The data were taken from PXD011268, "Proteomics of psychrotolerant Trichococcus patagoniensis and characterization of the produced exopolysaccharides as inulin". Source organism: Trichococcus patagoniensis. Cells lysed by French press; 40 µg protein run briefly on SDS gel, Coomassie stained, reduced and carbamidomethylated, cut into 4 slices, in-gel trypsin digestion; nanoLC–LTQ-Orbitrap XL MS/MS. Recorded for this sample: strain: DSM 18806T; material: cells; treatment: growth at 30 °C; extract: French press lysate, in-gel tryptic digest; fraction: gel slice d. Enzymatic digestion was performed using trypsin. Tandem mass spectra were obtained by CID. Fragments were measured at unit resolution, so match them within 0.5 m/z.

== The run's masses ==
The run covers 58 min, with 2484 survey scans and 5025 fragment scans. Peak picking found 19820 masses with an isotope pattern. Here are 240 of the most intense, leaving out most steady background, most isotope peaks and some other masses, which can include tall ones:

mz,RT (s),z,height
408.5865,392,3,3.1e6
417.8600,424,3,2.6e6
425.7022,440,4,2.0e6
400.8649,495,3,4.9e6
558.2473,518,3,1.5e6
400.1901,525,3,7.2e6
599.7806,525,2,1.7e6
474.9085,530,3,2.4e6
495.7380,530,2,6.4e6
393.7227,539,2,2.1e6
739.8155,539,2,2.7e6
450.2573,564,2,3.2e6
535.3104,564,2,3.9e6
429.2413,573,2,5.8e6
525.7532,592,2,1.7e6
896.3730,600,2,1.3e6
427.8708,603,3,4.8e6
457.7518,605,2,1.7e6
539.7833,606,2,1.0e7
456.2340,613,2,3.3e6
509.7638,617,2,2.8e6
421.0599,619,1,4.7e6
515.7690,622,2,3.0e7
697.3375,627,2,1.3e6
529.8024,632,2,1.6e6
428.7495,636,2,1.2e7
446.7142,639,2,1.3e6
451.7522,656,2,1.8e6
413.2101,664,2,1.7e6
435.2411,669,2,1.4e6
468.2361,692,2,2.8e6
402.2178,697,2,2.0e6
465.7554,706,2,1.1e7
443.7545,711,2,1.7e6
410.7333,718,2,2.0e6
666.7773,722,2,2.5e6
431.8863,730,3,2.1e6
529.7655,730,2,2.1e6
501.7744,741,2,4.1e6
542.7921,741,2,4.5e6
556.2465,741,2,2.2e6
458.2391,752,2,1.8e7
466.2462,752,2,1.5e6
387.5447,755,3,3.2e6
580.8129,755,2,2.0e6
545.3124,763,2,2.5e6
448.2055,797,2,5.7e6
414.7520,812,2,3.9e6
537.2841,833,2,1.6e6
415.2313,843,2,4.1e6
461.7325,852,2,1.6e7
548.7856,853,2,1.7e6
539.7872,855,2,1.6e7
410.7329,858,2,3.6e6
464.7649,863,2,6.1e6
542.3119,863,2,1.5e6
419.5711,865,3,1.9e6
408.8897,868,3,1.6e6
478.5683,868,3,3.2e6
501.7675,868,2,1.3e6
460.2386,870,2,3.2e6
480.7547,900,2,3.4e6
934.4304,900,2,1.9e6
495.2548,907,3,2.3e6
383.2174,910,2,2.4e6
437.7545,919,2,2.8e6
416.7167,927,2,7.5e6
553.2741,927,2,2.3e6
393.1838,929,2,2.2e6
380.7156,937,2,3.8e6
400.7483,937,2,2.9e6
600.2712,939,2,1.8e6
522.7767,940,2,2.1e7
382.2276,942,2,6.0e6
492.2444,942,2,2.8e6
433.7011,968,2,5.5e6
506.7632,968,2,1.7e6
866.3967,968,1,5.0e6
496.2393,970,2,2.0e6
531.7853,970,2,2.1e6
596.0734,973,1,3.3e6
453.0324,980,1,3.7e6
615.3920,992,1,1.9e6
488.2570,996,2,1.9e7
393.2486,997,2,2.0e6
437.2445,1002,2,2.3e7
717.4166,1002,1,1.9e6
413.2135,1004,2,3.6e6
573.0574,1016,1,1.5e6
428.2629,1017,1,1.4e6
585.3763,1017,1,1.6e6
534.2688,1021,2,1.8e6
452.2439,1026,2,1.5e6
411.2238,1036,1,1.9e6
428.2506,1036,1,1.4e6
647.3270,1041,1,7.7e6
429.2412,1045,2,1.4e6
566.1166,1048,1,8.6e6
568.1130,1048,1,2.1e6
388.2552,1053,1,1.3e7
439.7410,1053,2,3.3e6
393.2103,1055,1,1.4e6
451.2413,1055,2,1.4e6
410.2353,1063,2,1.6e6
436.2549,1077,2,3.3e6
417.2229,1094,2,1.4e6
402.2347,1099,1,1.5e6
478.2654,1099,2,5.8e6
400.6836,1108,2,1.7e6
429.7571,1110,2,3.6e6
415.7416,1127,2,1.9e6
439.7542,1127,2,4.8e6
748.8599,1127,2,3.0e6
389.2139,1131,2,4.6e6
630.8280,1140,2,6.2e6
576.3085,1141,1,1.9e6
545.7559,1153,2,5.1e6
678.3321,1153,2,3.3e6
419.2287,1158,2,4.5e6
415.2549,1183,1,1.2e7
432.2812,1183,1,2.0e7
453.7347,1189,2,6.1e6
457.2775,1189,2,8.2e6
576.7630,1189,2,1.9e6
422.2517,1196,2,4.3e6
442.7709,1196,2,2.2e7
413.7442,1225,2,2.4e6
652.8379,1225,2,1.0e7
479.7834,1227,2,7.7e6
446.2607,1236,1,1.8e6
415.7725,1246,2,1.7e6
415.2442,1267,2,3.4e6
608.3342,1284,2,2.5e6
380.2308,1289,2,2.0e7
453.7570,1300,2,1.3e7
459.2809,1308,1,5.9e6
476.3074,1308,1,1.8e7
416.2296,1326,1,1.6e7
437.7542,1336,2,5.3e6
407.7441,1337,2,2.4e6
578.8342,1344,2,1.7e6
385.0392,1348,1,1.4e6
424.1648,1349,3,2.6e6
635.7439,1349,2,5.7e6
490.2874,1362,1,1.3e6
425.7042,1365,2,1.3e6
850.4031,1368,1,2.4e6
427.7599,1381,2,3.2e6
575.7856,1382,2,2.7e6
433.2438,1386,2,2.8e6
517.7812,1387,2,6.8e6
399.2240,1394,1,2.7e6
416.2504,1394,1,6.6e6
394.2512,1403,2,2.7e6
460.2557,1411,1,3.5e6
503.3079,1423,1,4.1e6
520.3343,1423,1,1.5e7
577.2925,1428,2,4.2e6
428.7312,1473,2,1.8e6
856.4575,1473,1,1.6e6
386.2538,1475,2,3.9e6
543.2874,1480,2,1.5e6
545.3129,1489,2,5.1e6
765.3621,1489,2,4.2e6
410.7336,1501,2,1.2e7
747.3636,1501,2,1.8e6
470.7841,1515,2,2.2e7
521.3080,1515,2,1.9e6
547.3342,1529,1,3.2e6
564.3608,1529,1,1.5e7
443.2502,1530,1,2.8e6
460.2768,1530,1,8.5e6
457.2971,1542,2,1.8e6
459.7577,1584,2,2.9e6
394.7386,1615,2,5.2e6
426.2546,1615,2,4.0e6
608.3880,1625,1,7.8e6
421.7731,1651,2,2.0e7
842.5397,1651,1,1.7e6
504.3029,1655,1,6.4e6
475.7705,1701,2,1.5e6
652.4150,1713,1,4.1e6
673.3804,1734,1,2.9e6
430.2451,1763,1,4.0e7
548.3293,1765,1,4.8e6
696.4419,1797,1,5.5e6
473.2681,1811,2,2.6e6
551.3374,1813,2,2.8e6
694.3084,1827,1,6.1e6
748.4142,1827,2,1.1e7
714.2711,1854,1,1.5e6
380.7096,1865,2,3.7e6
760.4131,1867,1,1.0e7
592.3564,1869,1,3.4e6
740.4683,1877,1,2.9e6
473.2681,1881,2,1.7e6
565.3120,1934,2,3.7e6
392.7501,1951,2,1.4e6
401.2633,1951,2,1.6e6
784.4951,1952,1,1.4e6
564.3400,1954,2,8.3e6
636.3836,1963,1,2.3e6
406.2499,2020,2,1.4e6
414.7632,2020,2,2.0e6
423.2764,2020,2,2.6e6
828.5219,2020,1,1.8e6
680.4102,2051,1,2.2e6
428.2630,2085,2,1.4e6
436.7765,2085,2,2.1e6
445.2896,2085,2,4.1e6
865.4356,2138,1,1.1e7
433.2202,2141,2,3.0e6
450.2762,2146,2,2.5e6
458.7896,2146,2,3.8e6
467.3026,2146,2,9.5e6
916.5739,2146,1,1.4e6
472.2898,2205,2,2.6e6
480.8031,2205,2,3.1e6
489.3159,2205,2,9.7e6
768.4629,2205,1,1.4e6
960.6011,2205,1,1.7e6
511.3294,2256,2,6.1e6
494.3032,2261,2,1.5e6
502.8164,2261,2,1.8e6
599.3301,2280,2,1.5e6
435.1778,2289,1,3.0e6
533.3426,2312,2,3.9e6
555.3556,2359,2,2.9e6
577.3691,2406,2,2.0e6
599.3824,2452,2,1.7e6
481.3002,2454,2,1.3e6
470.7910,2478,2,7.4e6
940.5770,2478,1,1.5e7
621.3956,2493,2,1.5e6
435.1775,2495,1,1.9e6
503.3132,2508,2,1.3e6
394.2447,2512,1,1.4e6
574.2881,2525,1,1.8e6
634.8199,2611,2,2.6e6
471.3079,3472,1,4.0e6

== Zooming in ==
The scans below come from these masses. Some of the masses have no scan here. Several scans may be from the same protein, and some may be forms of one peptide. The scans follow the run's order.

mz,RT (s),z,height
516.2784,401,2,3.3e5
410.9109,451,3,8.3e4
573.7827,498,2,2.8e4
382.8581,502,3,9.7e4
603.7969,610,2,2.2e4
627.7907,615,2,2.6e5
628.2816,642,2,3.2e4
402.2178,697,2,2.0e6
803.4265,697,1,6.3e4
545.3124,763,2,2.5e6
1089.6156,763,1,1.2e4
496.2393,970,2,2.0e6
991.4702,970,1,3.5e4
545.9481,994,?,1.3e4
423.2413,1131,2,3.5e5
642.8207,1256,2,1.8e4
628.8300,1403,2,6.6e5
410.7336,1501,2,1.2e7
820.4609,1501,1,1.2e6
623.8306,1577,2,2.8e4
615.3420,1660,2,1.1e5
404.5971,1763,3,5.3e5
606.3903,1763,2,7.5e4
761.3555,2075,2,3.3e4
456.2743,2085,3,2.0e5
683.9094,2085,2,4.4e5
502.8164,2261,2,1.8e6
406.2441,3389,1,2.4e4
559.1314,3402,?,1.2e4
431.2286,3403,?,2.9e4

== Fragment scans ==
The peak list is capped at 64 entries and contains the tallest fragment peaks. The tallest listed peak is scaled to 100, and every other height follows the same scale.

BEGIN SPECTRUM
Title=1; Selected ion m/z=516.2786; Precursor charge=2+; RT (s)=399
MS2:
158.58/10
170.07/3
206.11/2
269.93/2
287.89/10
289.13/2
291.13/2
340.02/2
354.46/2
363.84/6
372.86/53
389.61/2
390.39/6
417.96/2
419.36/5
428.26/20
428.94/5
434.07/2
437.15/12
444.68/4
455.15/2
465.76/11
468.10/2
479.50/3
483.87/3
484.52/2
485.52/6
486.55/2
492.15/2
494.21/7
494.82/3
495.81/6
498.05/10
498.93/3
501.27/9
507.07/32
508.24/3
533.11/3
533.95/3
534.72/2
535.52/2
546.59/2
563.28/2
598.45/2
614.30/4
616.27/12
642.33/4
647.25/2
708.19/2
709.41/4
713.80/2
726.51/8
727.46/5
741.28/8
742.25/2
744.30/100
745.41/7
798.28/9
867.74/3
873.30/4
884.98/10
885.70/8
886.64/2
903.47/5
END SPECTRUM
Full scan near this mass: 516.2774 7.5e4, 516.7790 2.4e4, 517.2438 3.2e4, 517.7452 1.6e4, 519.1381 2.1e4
Suggested sequence: TGEPTRVGSK 99%
Protein: Large ribosomal subunit protein uL24 (rplX, A0A2T5IP82)
Annotation: 647.25 y6; 744.30 y7; 372.86 y7++; 873.30 y8; 437.15 y8++; 465.76 y9++; 287.89 b3; 642.33 b6; 741.28 b7; 798.28 b8; 428.26 y8-H2O++; 468.10 b5-H2O; 507.07 p-H2O++; 742.25 b7 iso1; 745.41 y7 iso1

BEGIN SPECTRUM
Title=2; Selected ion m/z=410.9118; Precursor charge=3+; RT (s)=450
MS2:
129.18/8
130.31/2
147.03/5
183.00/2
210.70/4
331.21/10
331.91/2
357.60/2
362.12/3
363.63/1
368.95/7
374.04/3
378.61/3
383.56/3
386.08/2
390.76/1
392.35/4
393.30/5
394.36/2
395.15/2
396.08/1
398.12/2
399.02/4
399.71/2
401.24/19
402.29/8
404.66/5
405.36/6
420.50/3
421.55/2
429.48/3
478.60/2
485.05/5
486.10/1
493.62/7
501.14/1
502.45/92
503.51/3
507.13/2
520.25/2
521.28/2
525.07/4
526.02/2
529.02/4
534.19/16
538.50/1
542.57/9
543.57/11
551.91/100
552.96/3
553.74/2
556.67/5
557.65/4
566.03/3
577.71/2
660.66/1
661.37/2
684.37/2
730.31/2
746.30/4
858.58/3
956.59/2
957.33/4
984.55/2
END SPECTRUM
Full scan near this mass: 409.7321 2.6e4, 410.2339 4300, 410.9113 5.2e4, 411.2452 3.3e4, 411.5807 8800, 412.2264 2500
Suggested sequence: KVGTVTRDQVK 99%
Protein: Large ribosomal subunit protein uL11 (rplK, A0A2T5IJA7)
Annotation: 147.03 y1; 746.30 y6; 502.45 y9++; 551.91 y10++; 543.57 y10-NH3++; 534.19 b10-NH3++ or b10-H2O++; 542.57 b10++ or y10-H2O++

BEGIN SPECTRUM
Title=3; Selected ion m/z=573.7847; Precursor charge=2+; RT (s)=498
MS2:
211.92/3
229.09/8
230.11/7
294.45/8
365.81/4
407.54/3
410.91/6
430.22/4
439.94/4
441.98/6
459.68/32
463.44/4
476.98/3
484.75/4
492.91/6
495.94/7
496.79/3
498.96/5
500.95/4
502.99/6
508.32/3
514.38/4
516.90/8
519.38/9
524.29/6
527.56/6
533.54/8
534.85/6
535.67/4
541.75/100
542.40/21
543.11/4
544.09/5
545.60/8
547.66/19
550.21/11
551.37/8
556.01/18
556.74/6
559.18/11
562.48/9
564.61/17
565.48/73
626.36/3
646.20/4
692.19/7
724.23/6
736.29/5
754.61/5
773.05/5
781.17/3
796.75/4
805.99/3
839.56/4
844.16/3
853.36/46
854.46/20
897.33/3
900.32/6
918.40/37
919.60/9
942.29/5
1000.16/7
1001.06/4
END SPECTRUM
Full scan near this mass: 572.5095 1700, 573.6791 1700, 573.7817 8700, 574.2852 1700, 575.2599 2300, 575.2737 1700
Suggested sequence: NNPERLEM[+15.9949]K 99%
Protein: Large ribosomal subunit protein bL33 (rpmG, A0A2T5IQ46)
Annotation: 692.19 y5; 918.40 y7; 459.68 y7++; 516.90 y8++; 229.09 b2; 724.23 b6; 853.36 b7; 900.32 y7-H2O; 211.92 b2-NH3; 564.61 p-H2O++; 854.46 b7 iso1; 919.60 y7 iso1

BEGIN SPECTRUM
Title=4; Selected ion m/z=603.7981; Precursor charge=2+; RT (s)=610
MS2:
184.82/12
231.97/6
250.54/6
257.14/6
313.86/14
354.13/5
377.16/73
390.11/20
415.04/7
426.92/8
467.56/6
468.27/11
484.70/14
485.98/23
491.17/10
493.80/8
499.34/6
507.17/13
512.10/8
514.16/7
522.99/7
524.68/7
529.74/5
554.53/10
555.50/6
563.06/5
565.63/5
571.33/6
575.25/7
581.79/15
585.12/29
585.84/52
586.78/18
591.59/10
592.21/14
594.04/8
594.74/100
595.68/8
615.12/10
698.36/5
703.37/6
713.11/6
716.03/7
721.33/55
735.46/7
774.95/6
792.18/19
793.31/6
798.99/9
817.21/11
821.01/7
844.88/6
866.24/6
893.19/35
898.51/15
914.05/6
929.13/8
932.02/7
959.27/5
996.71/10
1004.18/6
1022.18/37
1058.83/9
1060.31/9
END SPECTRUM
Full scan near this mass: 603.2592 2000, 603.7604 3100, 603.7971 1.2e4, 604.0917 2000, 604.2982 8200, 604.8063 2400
Suggested sequence: ALETAETTDQK 99%
Protein: Pyruvate-ferredoxin/flavodoxin oxidoreductase (C8U37_108128, A0A2T5IL92)
Annotation: 390.11 y3; 491.17 y4; 592.21 y5; 721.33 y6; 792.18 y7; 893.19 y8; 1022.18 y9; 184.82 b2; 313.86 b3; 415.04 b4; 485.98 b5; 615.12 b6; 716.03 b7; 817.21 b8; 1060.31 b10; 1004.18 y9-H2O; 594.74 p-H2O++; 793.31 y7 iso1

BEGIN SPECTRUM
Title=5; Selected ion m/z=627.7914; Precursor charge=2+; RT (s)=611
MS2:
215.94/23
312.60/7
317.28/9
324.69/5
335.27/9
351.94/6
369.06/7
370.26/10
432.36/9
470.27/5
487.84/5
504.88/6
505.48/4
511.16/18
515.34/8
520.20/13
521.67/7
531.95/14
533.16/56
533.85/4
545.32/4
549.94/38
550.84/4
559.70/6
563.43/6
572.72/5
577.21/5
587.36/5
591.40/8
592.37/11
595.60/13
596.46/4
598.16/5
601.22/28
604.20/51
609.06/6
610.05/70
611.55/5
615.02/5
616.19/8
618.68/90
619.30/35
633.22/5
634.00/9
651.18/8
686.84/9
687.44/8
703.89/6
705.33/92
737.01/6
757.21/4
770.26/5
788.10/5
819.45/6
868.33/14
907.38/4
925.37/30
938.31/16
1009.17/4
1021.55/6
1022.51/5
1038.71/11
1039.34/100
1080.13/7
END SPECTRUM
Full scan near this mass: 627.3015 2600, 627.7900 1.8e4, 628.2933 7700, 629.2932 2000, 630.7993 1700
Suggested sequence: SQNGYTATDAAR 99%
Protein: Zn-dependent protease (C8U37_103134, A0A2T5IPL0)
Annotation: 317.28 y3; 432.36 y4; 533.16 y5; 604.20 y6; 705.33 y7; 868.33 y8; 925.37 y9; 1039.34 y10; 520.20 y10++; 215.94 b2; 549.94 b5; 651.18 b6; 938.31 b9; 1009.17 b10; 907.38 y9-H2O; 511.16 y10-H2O++; 369.06 b4-H2O; 531.95 b5-H2O; 633.22 b6-H2O; 618.68 p-H2O++; 550.84 b5 iso1

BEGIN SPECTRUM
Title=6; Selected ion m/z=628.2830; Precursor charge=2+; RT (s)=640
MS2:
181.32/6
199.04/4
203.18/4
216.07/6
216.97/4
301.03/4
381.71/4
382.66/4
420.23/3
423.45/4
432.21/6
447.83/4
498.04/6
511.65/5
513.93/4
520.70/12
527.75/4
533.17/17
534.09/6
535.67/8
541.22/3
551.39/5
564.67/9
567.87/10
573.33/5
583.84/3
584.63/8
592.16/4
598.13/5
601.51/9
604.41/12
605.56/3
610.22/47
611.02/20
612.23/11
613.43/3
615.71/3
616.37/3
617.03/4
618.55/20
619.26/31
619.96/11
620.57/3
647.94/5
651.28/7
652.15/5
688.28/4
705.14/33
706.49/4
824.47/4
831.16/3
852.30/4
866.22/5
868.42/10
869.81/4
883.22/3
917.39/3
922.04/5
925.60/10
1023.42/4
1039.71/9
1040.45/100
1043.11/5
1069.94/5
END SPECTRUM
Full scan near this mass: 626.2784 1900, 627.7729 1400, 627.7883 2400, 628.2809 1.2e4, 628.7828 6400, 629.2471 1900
Relative to scan 5, the neutral mass is about 0.98 Da heavier. Recurring here: that scan's b2, y4, y6, y7, y8, y9 and y10++.
Suggested sequence: SQN[+0.9840]GYTATDAAR 99%
Protein: Zn-dependent protease (C8U37_103134, A0A2T5IPL0)
Annotation: 432.21 y4; 604.41 y6; 705.14 y7; 868.42 y8; 925.60 y9; 1040.45 y10; 520.70 y10++; 584.63 y11++; 216.07 b2; 551.39 b5; 824.47 b8; 688.28 y7-NH3; 1023.42 y10-NH3; 199.04 b2-NH3; 533.17 y5 or b5-H2O; 619.26 p-H2O++; 605.56 y6 iso1

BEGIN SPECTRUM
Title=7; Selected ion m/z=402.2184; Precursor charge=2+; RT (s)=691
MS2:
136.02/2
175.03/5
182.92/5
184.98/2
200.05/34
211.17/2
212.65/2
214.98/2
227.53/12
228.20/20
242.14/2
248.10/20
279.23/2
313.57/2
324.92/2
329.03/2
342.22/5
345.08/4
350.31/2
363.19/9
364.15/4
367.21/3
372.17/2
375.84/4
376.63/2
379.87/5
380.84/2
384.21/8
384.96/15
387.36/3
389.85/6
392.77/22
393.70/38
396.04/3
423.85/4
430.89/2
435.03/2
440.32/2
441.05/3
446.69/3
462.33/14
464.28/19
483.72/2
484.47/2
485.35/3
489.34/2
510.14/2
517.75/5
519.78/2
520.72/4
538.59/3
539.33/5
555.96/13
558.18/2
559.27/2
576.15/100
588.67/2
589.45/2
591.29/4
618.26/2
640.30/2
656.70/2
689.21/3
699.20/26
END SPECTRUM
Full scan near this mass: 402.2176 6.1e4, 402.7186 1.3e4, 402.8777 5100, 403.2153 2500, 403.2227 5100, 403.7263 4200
Suggested sequence: NLNVDTK 98%
Protein: Large ribosomal subunit protein uL4 (rplD, A0A2T5IP90)
Annotation: 248.10 y2; 363.19 y3; 462.33 y4; 576.15 y5; 228.20 b2; 342.22 b3; 539.33 b5-NH3; 640.30 b6-NH3; 200.05 a2; 393.70 p-H2O++

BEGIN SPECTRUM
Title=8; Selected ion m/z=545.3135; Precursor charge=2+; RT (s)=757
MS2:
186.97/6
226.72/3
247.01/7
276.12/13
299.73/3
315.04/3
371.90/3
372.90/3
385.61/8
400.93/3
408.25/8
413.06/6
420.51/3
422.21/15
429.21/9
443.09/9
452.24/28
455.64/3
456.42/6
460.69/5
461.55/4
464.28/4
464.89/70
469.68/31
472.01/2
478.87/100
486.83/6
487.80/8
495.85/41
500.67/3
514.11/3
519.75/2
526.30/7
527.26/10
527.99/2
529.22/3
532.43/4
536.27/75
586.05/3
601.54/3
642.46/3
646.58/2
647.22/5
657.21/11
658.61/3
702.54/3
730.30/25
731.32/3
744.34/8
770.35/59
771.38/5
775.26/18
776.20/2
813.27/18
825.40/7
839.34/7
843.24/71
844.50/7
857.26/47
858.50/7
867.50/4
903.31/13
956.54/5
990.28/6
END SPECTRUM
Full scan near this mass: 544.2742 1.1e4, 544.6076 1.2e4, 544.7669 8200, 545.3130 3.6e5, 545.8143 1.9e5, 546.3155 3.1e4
Suggested sequence: VSKKTGEIID 99%
Protein: Large ribosomal subunit protein uL24 (rplX, A0A2T5IP82)
Annotation: 247.01 y2; 647.22 y6; 775.26 y7; 903.31 y8; 452.24 y8++; 990.28 y9; 495.85 y9++; 186.97 b2; 315.04 b3; 443.09 b4; 730.30 b7; 843.24 b8; 422.21 b8++; 956.54 b9; 478.87 b9++; 527.26 b5-NH3; 825.40 b8-H2O; 536.27 p-H2O++; 731.32 b7 iso1; 776.20 y7 iso1

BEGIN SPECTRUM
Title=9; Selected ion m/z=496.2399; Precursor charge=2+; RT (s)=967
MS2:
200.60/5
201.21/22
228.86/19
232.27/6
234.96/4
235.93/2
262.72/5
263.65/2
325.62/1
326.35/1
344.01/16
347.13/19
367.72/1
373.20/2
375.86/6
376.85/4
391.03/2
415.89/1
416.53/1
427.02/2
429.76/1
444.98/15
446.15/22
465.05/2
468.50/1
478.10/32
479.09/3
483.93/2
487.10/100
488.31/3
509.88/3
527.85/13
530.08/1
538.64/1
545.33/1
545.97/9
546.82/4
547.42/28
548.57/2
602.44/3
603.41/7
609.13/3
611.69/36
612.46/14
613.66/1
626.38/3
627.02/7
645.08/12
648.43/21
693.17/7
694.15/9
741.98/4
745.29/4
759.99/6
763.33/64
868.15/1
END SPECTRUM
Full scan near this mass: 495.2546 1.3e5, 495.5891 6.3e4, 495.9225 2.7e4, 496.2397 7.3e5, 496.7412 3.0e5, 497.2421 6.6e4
Suggested sequence: DLDTTVDGR 99%
Protein: Hypoxanthine phosphoribosyltransferase (C8U37_10339, A0A2T5IP94)
Annotation: 347.13 y3; 446.15 y4; 547.42 y5; 648.43 y6; 763.33 y7; 228.86 b2; 344.01 b3; 444.98 b4; 545.97 b5; 645.08 b6; 745.29 y7-H2O; 201.21 a2; 487.10 p-H2O++; 548.57 y5 iso1

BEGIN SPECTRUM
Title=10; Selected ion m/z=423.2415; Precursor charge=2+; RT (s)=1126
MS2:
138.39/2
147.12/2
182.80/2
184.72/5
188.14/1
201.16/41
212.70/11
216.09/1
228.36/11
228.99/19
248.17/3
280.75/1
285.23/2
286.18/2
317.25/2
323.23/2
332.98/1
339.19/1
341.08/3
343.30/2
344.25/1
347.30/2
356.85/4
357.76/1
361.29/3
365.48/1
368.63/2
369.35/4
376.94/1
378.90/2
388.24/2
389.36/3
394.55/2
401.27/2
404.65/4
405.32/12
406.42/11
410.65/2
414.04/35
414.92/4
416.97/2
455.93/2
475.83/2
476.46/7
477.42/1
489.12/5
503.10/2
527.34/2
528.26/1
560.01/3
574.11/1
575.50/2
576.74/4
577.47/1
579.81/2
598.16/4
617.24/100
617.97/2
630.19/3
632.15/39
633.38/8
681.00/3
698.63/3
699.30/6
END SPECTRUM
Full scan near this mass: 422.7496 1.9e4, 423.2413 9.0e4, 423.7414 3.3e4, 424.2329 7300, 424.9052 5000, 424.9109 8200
Suggested sequence: DLGAQLTK 99%
Protein: Hypoxanthine phosphoribosyltransferase (C8U37_10339, A0A2T5IP94)
Annotation: 248.17 y2; 361.29 y3; 489.12 y4; 617.24 y6; 228.99 b2; 286.18 b3; 598.16 b6; 699.30 b7; 201.16 a2; 414.04 p-H2O++

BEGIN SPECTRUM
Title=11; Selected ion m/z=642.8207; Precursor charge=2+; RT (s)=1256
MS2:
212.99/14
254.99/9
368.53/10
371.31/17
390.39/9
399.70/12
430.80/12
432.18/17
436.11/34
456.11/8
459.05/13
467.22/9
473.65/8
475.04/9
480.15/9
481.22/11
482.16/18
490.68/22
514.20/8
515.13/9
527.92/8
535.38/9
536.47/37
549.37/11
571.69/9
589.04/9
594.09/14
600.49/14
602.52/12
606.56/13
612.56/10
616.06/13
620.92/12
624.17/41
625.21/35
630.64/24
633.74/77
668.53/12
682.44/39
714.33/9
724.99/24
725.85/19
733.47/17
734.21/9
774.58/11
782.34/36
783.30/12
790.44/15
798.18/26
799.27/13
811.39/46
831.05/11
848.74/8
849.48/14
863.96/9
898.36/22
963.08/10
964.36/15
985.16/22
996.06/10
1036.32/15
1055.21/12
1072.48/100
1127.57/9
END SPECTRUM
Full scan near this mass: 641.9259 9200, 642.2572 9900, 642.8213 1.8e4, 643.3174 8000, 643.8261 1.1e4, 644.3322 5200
Suggested sequence: IVSSSEFVM[+15.9949]NR 99%
Protein: Amino acid ABC transporter ATP-binding protein (PAAT family) (C8U37_101160, A0A2T5IR73)
Annotation: 436.11 y3; 535.38 y4; 682.44 y5; 811.39 y6; 898.36 y7; 1072.48 y9; 212.99 b2; 849.48 b8; 633.74 p-H2O++

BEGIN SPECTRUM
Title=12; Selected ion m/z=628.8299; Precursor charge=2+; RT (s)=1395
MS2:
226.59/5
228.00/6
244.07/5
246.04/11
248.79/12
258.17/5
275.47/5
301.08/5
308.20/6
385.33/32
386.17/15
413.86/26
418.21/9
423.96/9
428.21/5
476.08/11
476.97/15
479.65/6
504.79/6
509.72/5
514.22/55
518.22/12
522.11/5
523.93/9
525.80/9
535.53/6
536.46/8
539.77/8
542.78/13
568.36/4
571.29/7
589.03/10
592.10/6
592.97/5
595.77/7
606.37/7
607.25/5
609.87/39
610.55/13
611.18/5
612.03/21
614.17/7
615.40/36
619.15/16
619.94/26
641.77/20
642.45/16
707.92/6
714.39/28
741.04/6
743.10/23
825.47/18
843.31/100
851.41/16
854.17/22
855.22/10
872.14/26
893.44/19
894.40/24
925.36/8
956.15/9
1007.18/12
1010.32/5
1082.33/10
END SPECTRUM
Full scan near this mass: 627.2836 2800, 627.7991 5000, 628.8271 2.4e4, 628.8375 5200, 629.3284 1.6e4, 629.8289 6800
Suggested sequence: GENIEVTEPIR 99%
Protein: Ribosome hibernation promoting factor (hpf, A0A2T5IMJ6)
Annotation: 385.33 y3; 514.22 y4; 615.40 y5; 308.20 y5++; 714.39 y6; 843.31 y7; 301.08 b3; 743.10 b7; 872.14 b8; 1082.33 b10; 854.17 b8-H2O; 614.17 a6; 619.94 p-H2O++; 855.22 b8-H2O iso1

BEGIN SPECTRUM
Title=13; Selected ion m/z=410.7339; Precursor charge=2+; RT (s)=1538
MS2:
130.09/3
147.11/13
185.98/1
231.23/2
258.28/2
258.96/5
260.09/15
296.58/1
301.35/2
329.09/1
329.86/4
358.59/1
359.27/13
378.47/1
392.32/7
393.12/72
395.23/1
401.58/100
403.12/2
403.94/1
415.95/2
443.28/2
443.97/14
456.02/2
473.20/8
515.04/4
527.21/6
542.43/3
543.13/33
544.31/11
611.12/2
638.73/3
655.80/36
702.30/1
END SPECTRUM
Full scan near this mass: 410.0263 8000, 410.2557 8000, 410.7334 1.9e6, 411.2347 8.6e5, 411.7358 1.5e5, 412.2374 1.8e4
Suggested sequence: EFANVLK 99%
Protein: Large ribosomal subunit protein uL4 (rplD, A0A2T5IP90)
Annotation: 147.11 y1; 260.09 y2; 359.27 y3; 473.20 y4; 544.31 y5; 130.09 y1-NH3; 527.21 y5-NH3; 258.96 b2-H2O; 401.58 p-H2O++

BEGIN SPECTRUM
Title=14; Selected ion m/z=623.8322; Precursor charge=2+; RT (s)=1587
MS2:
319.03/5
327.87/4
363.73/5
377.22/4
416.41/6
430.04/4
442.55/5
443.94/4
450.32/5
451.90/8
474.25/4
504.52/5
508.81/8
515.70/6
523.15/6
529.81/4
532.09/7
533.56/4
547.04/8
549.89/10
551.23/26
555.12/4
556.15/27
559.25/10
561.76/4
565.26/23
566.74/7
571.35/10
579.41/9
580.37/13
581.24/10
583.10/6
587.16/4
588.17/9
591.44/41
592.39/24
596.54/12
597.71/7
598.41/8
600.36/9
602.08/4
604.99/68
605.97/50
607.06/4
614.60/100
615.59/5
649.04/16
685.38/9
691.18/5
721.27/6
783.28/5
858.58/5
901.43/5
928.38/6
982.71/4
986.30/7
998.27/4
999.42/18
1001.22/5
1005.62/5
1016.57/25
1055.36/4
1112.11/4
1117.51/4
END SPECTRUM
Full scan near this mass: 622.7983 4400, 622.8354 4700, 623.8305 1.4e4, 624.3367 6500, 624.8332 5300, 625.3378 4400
Suggested sequence: QKVLESSEDLV 99%
Protein: N5-carboxyaminoimidazole ribonucleotide mutase (purE, A0A2T5IIJ6)
Annotation: 598.41 b5; 685.38 b6; 901.43 b8; 1016.57 b9; 508.81 b9++; 565.26 b10++; 580.37 b5-H2O; 999.42 b9-NH3; 614.60 p-H2O++

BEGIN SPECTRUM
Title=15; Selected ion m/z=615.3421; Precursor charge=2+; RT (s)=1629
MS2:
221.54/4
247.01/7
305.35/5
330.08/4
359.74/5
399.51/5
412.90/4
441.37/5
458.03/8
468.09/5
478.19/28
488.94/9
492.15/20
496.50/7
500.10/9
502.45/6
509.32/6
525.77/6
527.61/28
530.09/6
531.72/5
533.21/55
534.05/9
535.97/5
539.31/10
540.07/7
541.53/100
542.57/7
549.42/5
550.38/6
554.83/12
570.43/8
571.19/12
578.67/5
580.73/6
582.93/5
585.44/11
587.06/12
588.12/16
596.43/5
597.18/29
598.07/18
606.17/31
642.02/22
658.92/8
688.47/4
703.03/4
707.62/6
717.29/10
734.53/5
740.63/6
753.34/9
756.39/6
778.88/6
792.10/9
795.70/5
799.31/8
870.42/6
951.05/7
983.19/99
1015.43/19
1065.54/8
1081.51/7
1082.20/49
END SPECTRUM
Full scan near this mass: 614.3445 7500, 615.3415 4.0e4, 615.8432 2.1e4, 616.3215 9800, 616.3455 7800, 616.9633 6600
Suggested sequence: TLDKIANNIVE 99%
Protein: Nitroreductase (C8U37_106113, A0A2T5IMD7)
Annotation: 247.01 y2; 588.12 y5; 658.92 y6; 1015.43 y9; 330.08 b3; 458.03 b4; 571.19 b5; 756.39 b7; 870.42 b8; 983.19 b9; 492.15 b9++; 1082.20 b10; 541.53 b10++; 642.02 b6 or y6-NH3; 606.17 p-H2O++

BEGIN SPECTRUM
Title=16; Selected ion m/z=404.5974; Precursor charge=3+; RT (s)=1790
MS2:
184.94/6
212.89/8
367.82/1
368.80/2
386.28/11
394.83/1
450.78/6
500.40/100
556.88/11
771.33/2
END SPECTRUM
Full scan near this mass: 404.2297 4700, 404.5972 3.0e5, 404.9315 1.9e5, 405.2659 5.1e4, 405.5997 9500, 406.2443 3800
Suggested sequence: VIVEGINIVKK 90%
Protein: Large ribosomal subunit protein uL24 (rplX, A0A2T5IP82)
Annotation: 386.28 y7++; 450.78 y8++; 500.40 y9++; 556.88 y10++; 212.89 b2; 184.94 a2

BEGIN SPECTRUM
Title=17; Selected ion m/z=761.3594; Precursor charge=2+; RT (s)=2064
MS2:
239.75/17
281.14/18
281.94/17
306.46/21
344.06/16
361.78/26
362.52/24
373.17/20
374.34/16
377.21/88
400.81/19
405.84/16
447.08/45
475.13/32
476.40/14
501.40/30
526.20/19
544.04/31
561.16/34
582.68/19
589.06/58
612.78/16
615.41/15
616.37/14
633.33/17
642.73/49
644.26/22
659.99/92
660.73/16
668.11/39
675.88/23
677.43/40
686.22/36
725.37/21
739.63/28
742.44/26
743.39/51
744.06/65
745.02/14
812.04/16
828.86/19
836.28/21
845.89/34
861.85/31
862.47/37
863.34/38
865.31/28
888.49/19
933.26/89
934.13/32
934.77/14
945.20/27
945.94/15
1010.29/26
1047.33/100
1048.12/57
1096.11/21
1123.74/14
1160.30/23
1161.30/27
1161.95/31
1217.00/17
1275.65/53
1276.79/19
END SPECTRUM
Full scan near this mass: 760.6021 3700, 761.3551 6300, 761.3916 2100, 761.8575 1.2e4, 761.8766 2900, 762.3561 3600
Suggested sequence: M[+15.9949]VDLNAADVEAAMR 99%
Protein: Large ribosomal subunit protein uL11 (rplK, A0A2T5IJA7)
Annotation: 377.21 y3; 862.47 y8; 933.26 y9; 1047.33 y10; 1160.30 y11; 1275.65 y12; 361.78 b3; 475.13 b4; 589.06 b5; 659.99 b6; 945.20 b9; 344.06 b3-H2O; 447.08 a4; 561.16 a5; 934.13 y9 iso1; 1276.79 y12 iso1

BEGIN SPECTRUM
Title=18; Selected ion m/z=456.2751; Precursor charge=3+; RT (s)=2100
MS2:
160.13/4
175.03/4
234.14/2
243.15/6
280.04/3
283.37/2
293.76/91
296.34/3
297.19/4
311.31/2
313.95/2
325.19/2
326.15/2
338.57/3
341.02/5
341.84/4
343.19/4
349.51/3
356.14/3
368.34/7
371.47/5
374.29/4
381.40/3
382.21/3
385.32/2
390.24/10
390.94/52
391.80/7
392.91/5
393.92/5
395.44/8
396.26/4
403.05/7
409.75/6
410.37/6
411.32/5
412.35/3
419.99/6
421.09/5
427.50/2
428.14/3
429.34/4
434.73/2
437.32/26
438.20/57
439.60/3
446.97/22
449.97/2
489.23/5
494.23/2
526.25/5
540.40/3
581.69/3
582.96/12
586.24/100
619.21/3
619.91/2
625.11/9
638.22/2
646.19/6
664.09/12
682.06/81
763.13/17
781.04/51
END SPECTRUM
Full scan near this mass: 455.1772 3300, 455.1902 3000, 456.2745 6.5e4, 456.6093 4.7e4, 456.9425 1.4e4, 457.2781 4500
Suggested sequence: TTLPVIGVPVQSR 99%
Protein: N5-carboxyaminoimidazole ribonucleotide mutase (purE, A0A2T5IIJ6)
Annotation: 390.24 y3; 586.24 y5; 293.76 y5++; 582.96 y11++; 625.11 b6; 682.06 b7; 390.94 b8++

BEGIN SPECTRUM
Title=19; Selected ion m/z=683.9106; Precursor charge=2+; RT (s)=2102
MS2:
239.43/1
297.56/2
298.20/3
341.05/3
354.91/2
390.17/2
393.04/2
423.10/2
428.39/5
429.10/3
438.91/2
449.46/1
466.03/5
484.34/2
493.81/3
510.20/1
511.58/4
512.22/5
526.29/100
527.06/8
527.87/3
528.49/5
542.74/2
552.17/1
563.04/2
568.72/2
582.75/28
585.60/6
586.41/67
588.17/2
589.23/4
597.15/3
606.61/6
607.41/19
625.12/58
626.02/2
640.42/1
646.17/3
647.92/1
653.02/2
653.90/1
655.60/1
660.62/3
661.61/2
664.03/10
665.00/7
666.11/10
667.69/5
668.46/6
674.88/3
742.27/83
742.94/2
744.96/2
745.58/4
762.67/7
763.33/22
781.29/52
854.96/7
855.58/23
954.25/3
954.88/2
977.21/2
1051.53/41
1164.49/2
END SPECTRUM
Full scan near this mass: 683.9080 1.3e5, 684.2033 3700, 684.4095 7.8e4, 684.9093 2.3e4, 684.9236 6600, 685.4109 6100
Same neutral mass as scan 18, at another charge and at about the same time. Recurring here: that scan's b6, y3, y5 and y11++.
Suggested sequence: TTLPVIGVPVQSR 99%
Protein: N5-carboxyaminoimidazole ribonucleotide mutase (purE, A0A2T5IIJ6)
Annotation: 390.17 y3; 586.41 y5; 742.27 y7; 855.58 y8; 428.39 y8++; 1051.53 y10; 526.29 y10++; 582.75 y11++; 512.22 b5; 625.12 b6; 781.29 b8; 298.20 b3-H2O; 607.41 b6-H2O; 763.33 b8-H2O; 674.88 p-H2O++; 626.02 b6 iso1

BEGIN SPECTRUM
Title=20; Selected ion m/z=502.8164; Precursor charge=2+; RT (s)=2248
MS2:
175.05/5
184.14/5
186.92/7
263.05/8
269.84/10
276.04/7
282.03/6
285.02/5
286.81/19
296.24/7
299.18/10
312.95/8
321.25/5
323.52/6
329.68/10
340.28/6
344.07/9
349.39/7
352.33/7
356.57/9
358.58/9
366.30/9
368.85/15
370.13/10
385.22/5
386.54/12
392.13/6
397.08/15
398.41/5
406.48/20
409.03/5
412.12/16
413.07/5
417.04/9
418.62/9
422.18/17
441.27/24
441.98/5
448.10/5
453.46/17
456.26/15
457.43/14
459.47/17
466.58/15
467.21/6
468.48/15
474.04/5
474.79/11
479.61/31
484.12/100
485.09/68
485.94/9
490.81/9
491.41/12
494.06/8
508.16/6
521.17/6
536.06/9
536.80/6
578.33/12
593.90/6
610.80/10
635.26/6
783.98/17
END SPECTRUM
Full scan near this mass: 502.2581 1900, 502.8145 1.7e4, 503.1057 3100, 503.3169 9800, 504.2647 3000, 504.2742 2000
Suggested sequence: unassigned

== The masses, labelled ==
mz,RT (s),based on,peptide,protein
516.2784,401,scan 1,TGEPTRVGSK,rplX
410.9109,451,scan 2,KVGTVTRDQVK,rplK
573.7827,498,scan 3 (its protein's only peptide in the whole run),NNPERLEM[+15.9949]K,rpmG (rests on one peptide)
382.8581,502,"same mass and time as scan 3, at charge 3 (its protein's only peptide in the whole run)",NNPERLEM[+15.9949]K,rpmG (rests on one peptide)
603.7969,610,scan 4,ALETAETTDQK,Pyruvate-ferredoxin/flavodoxin oxidoreductase (A0A2T5IL92)
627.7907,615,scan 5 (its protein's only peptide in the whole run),SQNGYTATDAAR,Zn-dependent protease (A0A2T5IPL0) (rests on one peptide)
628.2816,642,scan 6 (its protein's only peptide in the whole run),SQN[+0.9840]GYTATDAAR,Zn-dependent protease (A0A2T5IPL0) (rests on one peptide)
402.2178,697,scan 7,NLNVDTK,rplD
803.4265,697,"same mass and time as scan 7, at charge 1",NLNVDTK,rplD
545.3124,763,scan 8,VSKKTGEIID,rplX
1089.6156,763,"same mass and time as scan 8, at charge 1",VSKKTGEIID,rplX
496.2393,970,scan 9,DLDTTVDGR,Hypoxanthine phosphoribosyltransferase (A0A2T5IP94)
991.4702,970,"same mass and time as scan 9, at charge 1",DLDTTVDGR,Hypoxanthine phosphoribosyltransferase (A0A2T5IP94)
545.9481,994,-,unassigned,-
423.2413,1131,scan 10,DLGAQLTK,Hypoxanthine phosphoribosyltransferase (A0A2T5IP94)
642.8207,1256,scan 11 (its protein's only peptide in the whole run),IVSSSEFVM[+15.9949]NR,Amino acid ABC transporter ATP-binding protein (PAAT family) (A0A2T5IR73) (rests on one peptide)
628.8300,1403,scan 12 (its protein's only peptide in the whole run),GENIEVTEPIR,hpf (rests on one peptide)
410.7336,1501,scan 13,EFANVLK,rplD
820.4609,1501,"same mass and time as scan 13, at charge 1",EFANVLK,rplD
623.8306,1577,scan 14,QKVLESSEDLV,purE
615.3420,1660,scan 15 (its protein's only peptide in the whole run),TLDKIANNIVE,Nitroreductase (A0A2T5IMD7) (rests on one peptide)
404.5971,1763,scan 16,VIVEGINIVKK,rplX
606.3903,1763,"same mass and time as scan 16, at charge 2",VIVEGINIVKK,rplX
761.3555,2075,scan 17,M[+15.9949]VDLNAADVEAAMR,rplK
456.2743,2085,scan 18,TTLPVIGVPVQSR,purE
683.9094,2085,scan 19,TTLPVIGVPVQSR,purE
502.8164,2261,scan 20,"probably an ethoxylated polymer, one of a series with steps of C2H4O",-
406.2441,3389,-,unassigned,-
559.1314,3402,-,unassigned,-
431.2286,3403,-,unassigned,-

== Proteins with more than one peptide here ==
- Scans 1, 8 and 16: 3 peptides of Large ribosomal subunit protein uL24 (rplX, A0A2T5IP82). These scans cover residues 33-43, 75-84 and 93-102 of its 102 residues.
- Scans 2 and 17: 2 peptides of Large ribosomal subunit protein uL11 (rplK, A0A2T5IJA7). These scans cover residues 96-106 and 113-126 of its 141 residues.
- Scans 7 and 13: 2 peptides of Large ribosomal subunit protein uL4 (rplD, A0A2T5IP90). These scans cover residues 138-151 of its 207 residues.
- Scans 9 and 10: 2 peptides of Hypoxanthine phosphoribosyltransferase (C8U37_10339, A0A2T5IP94). These scans cover residues 22-29 and 85-93 of its 179 residues.
- Scans 14, 18 and 19: 2 peptides of N5-carboxyaminoimidazole ribonucleotide mutase (purE, A0A2T5IIJ6). These scans cover residues 79-91 and 152-162 of its 162 residues.